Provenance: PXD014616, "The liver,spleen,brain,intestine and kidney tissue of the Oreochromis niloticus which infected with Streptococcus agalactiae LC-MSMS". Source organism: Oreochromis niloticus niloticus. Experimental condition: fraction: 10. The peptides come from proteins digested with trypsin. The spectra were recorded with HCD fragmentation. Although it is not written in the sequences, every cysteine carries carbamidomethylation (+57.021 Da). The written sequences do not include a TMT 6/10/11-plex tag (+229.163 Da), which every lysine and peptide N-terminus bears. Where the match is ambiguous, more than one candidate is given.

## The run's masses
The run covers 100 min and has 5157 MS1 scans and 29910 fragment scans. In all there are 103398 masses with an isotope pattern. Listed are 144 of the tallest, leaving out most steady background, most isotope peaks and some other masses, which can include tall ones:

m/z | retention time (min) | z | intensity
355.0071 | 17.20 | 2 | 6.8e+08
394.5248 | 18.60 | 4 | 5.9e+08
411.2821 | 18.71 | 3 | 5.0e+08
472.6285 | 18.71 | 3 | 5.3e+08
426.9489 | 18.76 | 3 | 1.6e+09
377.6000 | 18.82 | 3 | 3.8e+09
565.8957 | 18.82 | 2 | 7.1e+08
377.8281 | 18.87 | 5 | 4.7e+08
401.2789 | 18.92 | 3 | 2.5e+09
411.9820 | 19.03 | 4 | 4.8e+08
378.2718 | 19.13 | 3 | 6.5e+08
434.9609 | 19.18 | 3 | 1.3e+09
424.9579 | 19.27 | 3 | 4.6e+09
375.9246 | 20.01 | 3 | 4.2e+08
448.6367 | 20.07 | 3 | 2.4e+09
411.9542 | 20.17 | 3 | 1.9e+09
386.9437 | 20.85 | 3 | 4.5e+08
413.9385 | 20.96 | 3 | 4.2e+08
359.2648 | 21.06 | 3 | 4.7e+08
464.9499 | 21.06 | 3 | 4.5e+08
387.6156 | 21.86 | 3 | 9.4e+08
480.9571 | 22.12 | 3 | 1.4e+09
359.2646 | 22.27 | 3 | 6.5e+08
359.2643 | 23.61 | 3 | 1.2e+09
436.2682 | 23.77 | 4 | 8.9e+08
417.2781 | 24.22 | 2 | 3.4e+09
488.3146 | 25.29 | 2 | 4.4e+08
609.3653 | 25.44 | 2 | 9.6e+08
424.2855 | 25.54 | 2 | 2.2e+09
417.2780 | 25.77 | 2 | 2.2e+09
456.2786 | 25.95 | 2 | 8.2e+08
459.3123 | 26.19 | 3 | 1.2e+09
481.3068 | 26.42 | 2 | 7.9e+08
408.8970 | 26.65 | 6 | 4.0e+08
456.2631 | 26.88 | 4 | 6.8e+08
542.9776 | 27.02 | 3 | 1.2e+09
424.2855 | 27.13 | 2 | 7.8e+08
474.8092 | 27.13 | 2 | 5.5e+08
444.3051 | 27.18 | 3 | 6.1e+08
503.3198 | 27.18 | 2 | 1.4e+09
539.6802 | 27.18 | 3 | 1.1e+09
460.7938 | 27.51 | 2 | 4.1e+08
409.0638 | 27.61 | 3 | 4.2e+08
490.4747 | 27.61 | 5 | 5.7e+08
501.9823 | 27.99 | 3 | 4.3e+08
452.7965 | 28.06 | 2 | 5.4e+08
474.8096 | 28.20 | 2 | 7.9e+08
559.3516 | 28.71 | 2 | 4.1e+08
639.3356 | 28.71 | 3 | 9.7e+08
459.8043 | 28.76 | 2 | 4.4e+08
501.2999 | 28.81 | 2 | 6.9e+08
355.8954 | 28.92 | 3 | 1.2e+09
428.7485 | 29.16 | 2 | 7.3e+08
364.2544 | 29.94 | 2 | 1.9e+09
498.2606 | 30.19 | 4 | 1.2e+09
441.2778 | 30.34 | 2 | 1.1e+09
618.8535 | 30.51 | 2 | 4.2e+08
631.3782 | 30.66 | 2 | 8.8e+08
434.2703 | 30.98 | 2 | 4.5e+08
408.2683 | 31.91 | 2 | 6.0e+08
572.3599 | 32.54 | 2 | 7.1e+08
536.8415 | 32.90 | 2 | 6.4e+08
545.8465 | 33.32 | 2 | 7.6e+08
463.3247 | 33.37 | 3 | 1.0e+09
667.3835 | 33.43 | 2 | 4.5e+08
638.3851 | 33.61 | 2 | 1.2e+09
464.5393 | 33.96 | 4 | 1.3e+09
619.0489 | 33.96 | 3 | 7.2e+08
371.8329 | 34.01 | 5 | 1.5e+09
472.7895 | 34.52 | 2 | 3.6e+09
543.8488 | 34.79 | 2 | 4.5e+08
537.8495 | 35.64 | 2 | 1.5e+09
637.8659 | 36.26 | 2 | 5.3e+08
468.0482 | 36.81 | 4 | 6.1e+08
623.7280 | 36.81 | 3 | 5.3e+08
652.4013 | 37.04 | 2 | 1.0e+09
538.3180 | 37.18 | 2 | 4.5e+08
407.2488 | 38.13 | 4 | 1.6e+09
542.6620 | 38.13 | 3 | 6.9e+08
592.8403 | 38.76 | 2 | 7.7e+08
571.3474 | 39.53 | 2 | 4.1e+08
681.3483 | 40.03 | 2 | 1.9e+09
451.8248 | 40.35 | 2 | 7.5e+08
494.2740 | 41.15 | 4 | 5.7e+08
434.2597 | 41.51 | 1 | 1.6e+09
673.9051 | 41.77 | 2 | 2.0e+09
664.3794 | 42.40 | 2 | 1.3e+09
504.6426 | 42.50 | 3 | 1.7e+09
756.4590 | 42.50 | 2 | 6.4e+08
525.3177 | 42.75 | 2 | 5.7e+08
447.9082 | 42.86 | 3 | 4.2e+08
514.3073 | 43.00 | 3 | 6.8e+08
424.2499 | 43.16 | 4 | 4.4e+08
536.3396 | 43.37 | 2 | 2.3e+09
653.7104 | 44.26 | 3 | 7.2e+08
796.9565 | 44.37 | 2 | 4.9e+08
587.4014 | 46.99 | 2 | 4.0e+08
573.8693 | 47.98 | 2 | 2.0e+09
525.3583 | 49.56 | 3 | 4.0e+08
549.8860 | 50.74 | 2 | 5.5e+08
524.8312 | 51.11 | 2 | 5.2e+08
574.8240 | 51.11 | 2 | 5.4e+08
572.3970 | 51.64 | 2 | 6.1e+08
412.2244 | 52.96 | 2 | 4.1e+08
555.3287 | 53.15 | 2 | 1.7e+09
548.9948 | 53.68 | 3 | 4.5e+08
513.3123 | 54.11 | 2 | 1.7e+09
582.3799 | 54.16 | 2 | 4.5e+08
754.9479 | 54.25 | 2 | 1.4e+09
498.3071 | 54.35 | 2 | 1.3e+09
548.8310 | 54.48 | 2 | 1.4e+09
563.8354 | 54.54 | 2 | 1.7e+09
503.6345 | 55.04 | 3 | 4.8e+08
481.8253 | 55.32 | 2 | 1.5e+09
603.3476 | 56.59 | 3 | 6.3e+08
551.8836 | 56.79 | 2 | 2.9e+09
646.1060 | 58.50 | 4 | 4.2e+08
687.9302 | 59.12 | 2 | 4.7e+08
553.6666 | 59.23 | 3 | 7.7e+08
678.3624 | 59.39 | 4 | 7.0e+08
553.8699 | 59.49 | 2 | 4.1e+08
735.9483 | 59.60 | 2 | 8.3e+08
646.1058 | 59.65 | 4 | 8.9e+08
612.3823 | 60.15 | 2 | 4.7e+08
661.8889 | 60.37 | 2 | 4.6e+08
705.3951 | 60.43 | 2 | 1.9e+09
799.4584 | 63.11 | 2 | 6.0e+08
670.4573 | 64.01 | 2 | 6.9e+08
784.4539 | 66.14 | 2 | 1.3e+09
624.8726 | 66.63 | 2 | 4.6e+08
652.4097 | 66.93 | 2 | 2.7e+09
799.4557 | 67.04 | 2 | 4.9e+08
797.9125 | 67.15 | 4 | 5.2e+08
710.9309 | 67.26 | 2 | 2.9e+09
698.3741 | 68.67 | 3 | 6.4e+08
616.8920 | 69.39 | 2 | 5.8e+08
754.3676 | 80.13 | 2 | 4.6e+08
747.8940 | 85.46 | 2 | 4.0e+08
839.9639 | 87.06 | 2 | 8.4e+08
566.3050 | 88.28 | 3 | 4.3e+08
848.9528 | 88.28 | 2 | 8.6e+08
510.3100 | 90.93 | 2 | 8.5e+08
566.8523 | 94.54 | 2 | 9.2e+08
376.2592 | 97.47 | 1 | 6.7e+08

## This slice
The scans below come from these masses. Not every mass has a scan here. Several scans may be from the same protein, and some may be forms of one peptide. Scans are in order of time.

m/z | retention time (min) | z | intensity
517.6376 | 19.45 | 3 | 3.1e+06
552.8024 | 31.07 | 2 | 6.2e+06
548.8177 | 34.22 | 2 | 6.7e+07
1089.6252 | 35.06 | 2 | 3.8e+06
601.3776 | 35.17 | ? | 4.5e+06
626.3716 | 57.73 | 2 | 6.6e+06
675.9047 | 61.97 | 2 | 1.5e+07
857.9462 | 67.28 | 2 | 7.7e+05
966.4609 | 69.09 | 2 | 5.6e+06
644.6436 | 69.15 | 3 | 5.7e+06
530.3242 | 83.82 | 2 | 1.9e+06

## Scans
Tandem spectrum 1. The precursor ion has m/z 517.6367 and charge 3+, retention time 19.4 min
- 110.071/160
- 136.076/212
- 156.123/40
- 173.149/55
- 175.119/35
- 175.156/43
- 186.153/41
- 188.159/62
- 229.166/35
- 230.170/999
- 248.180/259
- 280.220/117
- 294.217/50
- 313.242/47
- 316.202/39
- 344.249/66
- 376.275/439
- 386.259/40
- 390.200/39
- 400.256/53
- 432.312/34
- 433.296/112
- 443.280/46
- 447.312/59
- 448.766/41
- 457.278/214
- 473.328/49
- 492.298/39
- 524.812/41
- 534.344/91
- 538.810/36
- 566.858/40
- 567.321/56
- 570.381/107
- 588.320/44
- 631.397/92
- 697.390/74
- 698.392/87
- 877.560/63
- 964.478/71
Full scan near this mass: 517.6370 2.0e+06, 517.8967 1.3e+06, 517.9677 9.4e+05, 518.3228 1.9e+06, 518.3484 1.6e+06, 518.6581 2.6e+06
Best hit: KPSSSDDK (strong, 90%)
Assigned peaks: whole tag = 230.170; b1^2 = 294.217; y1 = 376.275; b3^2 = 386.259; b7^2 = 588.320; y7 = 964.478

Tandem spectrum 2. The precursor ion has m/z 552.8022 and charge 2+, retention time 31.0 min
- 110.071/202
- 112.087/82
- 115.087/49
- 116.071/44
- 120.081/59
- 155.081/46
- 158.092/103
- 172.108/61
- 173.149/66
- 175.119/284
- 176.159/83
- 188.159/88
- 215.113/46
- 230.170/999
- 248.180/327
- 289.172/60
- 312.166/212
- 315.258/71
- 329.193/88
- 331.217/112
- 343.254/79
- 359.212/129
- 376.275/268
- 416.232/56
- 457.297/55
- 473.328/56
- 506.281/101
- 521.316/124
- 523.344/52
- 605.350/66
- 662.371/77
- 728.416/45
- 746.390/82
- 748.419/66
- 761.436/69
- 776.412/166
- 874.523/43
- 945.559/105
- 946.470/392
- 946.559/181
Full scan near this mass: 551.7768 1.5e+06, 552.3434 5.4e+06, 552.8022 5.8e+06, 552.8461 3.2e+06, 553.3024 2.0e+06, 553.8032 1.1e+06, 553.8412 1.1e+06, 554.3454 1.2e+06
Best hit: EFVGNPGR (very strong, 99%)
Assigned peaks: imm R-NH3 = 112.087; imm F = 120.081; y1-NH3 = 158.092; y1 = 175.119; y2-NH3 = 215.113; whole tag = 230.170; y3-NH3 = 312.166; y3 = 329.193; a1 = 331.217; b1 = 359.212; b2 = 506.281; b3 = 605.350; b4 = 662.371; y7 = 746.390; a5 = 748.419; b5 = 776.412

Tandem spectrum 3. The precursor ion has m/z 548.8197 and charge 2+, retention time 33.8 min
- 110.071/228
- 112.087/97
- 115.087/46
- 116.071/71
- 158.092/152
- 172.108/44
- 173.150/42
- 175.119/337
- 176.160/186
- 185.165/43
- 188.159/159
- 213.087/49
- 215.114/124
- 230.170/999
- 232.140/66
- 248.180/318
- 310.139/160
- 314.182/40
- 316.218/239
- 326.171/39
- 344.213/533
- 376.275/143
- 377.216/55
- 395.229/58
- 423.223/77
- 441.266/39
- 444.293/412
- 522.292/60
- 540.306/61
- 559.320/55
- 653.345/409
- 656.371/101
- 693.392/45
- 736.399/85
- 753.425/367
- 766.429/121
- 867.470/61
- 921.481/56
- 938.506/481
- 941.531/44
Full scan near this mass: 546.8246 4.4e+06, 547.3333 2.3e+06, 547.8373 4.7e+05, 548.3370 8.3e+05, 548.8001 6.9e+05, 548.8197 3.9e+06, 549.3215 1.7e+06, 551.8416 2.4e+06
Best hit: NPPDIVGR (very strong, 99%)
Assigned peaks: imm R-NH3 = 112.087; y1-NH3 = 158.092; y1 = 175.119; PD internal = 213.087; y2-NH3 = 215.114; whole tag = 230.170; y2 = 232.140; PPD internal = 310.139; y3-NH3 = 314.182; a1 = 316.218; PDI internal = 326.171; b1 = 344.213; y7^2 = 377.216; PPDI internal = 423.223; b2 = 441.266; y4 = 444.293; PPDIV internal = 522.292; precursor-NH3^2 = 540.306; y5 = 559.320; b4 = 653.345; y6 = 656.371; y7-NH3 = 736.399; y7 = 753.425; b5 = 766.429

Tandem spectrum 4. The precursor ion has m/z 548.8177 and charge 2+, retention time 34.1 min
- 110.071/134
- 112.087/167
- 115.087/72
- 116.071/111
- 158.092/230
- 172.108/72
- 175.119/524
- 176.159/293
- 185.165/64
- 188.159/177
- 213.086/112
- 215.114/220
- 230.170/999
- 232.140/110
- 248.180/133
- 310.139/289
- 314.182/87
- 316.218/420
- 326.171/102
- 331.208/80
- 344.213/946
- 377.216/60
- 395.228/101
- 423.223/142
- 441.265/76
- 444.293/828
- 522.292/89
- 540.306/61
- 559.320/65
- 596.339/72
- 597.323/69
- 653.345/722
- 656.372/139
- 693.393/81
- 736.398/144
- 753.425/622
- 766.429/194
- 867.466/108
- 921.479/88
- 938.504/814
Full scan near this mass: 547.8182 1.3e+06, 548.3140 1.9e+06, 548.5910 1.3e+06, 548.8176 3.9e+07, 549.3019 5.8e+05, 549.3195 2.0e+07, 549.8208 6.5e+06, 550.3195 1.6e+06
The same precursor as scan 3 and at about the same time. Shared peaks include that scan's b5, y1, y2, y4, y5, y6, y7 and y7^2.
Best hit: NPPDIVGR (very strong, 99%)
Assigned peaks: imm R-NH3 = 112.087; y1-NH3 = 158.092; y1 = 175.119; PD internal = 213.086; y2-NH3 = 215.114; whole tag = 230.170; y2 = 232.140; PPD internal = 310.139; y3-NH3 = 314.182; a1 = 316.218; PDI internal = 326.171; y3 = 331.208; b1 = 344.213; y7^2 = 377.216; PPDI internal = 423.223; b2 = 441.265; y4 = 444.293; PPDIV internal = 522.292; precursor-NH3^2 = 540.306; y5 = 559.320; b4 = 653.345; y6 = 656.372; y7-NH3 = 736.398; y7 = 753.425; b5 = 766.429

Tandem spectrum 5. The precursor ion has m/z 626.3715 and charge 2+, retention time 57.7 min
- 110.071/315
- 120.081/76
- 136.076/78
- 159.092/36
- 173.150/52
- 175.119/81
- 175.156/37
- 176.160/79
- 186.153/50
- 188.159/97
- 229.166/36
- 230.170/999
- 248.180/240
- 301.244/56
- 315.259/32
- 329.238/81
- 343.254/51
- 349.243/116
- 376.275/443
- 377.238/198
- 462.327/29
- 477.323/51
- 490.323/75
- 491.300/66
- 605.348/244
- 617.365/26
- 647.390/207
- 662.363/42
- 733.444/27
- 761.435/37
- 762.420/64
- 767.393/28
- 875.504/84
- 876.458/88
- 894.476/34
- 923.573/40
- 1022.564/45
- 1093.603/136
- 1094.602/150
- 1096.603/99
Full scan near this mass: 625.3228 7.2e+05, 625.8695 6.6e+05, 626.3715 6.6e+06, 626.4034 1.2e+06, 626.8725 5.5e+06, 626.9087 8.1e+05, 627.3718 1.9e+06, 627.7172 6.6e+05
Best hit: FLDGVDK (very strong, 99%)
Assigned peaks: imm F = 120.081; whole tag = 230.170; a1 = 349.243; y1 = 376.275; b1 = 377.238; a2 = 462.327; b2 = 490.323; y2 = 491.300; b3 = 605.348; precursor-H2O^2 = 617.365; y4 = 647.390; b4 = 662.363; a5 = 733.444; b5 = 761.435; y5 = 762.420; y6 = 875.504; b6 = 876.458

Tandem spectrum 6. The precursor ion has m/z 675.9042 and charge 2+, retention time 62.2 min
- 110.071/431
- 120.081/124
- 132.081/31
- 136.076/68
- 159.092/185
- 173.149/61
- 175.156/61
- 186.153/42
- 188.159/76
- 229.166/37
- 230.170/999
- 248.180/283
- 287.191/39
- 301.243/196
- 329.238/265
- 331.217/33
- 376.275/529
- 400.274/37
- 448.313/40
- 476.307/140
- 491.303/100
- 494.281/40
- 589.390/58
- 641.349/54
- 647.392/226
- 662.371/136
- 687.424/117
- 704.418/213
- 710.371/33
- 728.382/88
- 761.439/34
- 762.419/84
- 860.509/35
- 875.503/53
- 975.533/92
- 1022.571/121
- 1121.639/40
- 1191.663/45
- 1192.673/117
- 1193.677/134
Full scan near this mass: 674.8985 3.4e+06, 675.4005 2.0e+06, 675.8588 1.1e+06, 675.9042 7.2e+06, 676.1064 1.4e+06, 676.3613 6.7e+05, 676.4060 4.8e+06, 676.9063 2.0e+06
Relative to scan 5, the neutral mass is about 99.07 Da heavier. The peaks in common include scan 5's y1, y2, y4, y5 and y6. Moved by the same mass: scan 5's b1 to 476.307 (b2 here), b2 to 589.390 (b3 here), b3 to 704.418 (b4 here), b4 to 761.439 (b5 here), b5 to 860.509 (b6 here).
Best hit: VFLDGVDK (very strong, 99%)
Assigned peaks: imm F = 120.081; whole tag = 230.170; a1 = 301.243; b1 = 329.238; y1 = 376.275; a2 = 448.313; b2 = 476.307; y2 = 491.303; b3 = 589.390; y4 = 647.392; b4 = 704.418; b5 = 761.439; y5 = 762.419; b6 = 860.509; y6 = 875.503; b7 = 975.533; y7 = 1022.571

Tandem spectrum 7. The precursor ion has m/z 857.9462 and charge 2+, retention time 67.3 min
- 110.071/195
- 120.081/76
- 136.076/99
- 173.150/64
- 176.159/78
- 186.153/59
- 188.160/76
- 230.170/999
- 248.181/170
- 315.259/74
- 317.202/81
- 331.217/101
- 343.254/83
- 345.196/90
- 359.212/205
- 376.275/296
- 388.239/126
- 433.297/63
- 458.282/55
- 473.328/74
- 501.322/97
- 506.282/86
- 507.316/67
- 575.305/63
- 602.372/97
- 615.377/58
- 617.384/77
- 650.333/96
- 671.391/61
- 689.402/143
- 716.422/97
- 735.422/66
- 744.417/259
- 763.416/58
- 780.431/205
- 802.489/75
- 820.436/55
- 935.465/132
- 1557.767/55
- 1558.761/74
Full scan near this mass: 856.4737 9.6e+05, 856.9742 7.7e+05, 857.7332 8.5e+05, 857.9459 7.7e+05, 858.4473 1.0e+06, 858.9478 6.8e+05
Best hit: EFSGLGN[+0.9840]CLMK (very strong, 99%)
Assigned peaks: imm F = 120.081; whole tag = 230.170; a1 = 331.217; b1 = 359.212; y1 = 376.275; b2 = 506.282; y2 = 507.316; b3-H2O = 575.305; b4 = 650.333; a5 = 735.422; b5 = 763.416; y4 = 780.431; b6 = 820.436; b7 = 935.465

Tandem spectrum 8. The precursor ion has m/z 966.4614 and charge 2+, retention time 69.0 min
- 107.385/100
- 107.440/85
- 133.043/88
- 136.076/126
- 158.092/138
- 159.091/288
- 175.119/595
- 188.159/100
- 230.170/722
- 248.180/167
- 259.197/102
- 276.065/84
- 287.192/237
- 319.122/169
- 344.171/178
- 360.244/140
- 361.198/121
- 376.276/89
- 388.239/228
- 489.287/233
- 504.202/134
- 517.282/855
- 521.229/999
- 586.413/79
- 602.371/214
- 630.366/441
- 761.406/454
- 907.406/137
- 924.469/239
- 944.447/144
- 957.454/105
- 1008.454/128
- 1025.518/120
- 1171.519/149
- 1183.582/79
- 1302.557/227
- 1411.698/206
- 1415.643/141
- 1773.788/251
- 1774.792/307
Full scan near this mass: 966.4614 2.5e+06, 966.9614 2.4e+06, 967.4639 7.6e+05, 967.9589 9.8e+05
Best hit: GTEIMYTGTIDCWR (very strong, 99%)
Assigned peaks: imm C(cam) = 133.043; imm Y = 136.076; y1-NH3 = 158.092; imm W = 159.091; y1 = 175.119; whole tag = 230.170; a1 = 259.197; DC internal = 276.065; b1 = 287.192; y2-NH3 = 344.171; a2 = 360.244; y2 = 361.198; b2 = 388.239; a3 = 489.287; y3-NH3 = 504.202; b3 = 517.282; y3 = 521.229; a4 = 602.371; b4 = 630.366; b5 = 761.406; y7 = 907.406; b6 = 924.469; precursor-H2O^2 = 957.454; y8 = 1008.454; b7 = 1025.518; y9 = 1171.519; b9 = 1183.582; y10 = 1302.557; b11 = 1411.698; y11 = 1415.643

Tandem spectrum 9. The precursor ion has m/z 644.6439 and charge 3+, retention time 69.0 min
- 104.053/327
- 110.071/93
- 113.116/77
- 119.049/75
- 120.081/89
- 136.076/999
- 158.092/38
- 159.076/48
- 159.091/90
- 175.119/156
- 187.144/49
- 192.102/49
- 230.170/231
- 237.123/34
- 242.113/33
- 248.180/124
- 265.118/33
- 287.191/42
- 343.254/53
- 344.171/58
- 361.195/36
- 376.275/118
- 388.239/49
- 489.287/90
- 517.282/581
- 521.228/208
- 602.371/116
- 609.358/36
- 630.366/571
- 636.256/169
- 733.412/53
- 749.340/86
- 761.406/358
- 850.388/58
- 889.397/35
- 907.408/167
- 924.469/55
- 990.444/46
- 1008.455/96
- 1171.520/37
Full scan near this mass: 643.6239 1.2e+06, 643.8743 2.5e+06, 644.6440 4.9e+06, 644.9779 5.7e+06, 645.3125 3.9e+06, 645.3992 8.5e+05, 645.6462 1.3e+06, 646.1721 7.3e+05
Same neutral mass as scan 8, in a different charge state and at about the same time. The peaks in common include that scan's b5, b6, y1, y2, y3, y7, y8 and y9.
Best hit: GTEIMYTGTIDCWR (very strong, 99%)
Assigned peaks: imm M = 104.053; imm Y = 136.076; y1-NH3 = 158.092; TG internal = 159.076; imm W = 159.091; y1 = 175.119; whole tag = 230.170; YT-CO internal = 237.123; YT internal = 265.118; b1 = 287.191; y2-NH3 = 344.171; y2 = 361.195; b2 = 388.239; a3 = 489.287; b3 = 517.282; y3 = 521.228; a4 = 602.371; b4 = 630.366; y4 = 636.256; a5 = 733.412; y5 = 749.340; b5 = 761.406; y6 = 850.388; y7-H2O = 889.397; y7 = 907.408; b6 = 924.469; y8-H2O = 990.444; y8 = 1008.455; y9 = 1171.520

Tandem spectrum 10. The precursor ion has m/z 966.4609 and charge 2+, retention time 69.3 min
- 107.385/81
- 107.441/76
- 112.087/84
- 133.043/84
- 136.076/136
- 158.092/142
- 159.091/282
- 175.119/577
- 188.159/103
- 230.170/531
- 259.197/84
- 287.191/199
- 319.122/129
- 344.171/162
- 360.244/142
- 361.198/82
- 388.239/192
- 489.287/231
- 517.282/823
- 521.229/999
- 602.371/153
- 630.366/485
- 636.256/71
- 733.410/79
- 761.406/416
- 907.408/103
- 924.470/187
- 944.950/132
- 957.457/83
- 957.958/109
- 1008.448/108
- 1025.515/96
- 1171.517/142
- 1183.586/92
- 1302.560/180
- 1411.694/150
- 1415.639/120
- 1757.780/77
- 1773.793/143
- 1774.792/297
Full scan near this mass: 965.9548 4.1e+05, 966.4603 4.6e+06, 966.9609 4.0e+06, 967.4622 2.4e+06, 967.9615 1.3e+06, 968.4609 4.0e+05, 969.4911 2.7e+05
Same precursor as scan 8 and at about the same time. Recurring here: scan 8's y1, y2, y3, y7, y8, y9, y10 and y11.
Best hit: GTEIMYTGTIDCWR (very strong, 99%)
Assigned peaks: imm R-NH3 = 112.087; imm C(cam) = 133.043; imm Y = 136.076; y1-NH3 = 158.092; imm W = 159.091; y1 = 175.119; whole tag = 230.170; a1 = 259.197; b1 = 287.191; y2-NH3 = 344.171; a2 = 360.244; y2 = 361.198; b2 = 388.239; a3 = 489.287; b3 = 517.282; y3 = 521.229; a4 = 602.371; b4 = 630.366; y4 = 636.256; a5 = 733.410; b5 = 761.406; y7 = 907.408; b6 = 924.470; precursor-H2O^2 = 957.457; precursor-NH3^2 = 957.958; y8 = 1008.448; b7 = 1025.515; y9 = 1171.517; b9 = 1183.586; y10 = 1302.560; b11 = 1411.694; y11 = 1415.639

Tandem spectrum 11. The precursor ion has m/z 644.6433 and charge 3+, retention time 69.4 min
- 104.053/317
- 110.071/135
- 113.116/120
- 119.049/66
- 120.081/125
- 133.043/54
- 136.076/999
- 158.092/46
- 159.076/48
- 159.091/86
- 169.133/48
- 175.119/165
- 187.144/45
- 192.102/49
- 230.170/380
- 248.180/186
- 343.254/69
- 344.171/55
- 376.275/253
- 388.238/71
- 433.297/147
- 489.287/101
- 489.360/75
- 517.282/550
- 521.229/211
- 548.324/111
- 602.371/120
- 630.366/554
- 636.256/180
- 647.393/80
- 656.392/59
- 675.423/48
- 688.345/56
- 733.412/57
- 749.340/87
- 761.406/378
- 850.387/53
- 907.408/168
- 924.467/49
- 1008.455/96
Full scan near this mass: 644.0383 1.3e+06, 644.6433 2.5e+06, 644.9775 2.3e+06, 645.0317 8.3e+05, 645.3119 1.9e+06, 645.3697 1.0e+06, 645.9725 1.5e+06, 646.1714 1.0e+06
Same neutral mass as scan 8, in a different charge state and at about the same time. The peaks in common include scan 8's b3, b4, b5, b6, y1, y3, y7 and y8.
Best hit: GTEIMYTGTIDCWR (very strong, 99%)
Assigned peaks: imm M = 104.053; imm C(cam) = 133.043; imm Y = 136.076; y1-NH3 = 158.092; TG internal = 159.076; imm W = 159.091; y1 = 175.119; whole tag = 230.170; y2-NH3 = 344.171; b2 = 388.238; a3 = 489.287; b3 = 517.282; y3 = 521.229; a4 = 602.371; b4 = 630.366; y4 = 636.256; a5 = 733.412; y5 = 749.340; b5 = 761.406; y6 = 850.387; y7 = 907.408; b6 = 924.467; y8 = 1008.455

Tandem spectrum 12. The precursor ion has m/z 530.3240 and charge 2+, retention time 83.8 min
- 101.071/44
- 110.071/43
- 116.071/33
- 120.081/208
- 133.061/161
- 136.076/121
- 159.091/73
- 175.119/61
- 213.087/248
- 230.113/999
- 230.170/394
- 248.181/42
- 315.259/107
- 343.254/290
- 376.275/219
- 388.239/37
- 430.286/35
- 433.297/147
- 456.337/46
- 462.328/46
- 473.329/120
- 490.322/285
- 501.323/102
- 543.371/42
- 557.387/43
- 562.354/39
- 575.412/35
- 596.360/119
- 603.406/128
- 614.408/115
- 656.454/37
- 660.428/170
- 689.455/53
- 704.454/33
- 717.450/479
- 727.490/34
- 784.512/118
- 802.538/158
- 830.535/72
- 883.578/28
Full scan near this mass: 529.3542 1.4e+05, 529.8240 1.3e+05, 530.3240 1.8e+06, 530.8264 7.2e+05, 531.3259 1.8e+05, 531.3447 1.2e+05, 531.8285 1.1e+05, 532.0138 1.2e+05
Best hit: LFIGGLPN (very strong, 99%)
Assigned peaks: imm F = 120.081; y1 = 133.061; y2-NH3 = 213.087; y2 = 230.113; whole tag = 230.170; a1 = 315.259; b1 = 343.254; a2 = 462.328; b2 = 490.322; a3 = 575.412; b3 = 603.406; b4 = 660.428; a5 = 689.455; b5 = 717.450; a6 = 802.538; b6 = 830.535

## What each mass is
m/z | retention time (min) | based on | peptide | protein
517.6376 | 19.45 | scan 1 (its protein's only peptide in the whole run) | KPSSSDDK | ARAF (rests on one peptide)
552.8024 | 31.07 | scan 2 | EFVGNPGR | MPZ
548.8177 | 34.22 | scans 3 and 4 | NPPDIVGR | MPZ
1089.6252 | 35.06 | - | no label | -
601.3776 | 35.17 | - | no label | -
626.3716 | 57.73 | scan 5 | FLDGVDK | SLC25A5
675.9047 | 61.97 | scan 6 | VFLDGVDK | SLC25A5
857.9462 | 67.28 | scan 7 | EFSGLGN[+0.9840]CLMK | SLC25A5
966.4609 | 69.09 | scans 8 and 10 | GTEIMYTGTIDCWR | SLC25A5
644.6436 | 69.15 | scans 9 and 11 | GTEIMYTGTIDCWR | SLC25A5
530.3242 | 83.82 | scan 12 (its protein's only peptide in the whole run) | LFIGGLPN | U2AF2 (rests on one peptide)

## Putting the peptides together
- Scans 2, 3 and 4: 2 peptides of Myelin protein zero (MPZ, A0A669DFL8). These scans cover residues 93-100 and 124-131 of its 258 residues.
- Scans 5, 6, 7, 8, 9, 10 and 11: 4 peptides of ADP/ATP translocase (SLC25A5, I3J3U8). These scans cover residues 98-105, 153-163 and 246-259 of its 310 residues.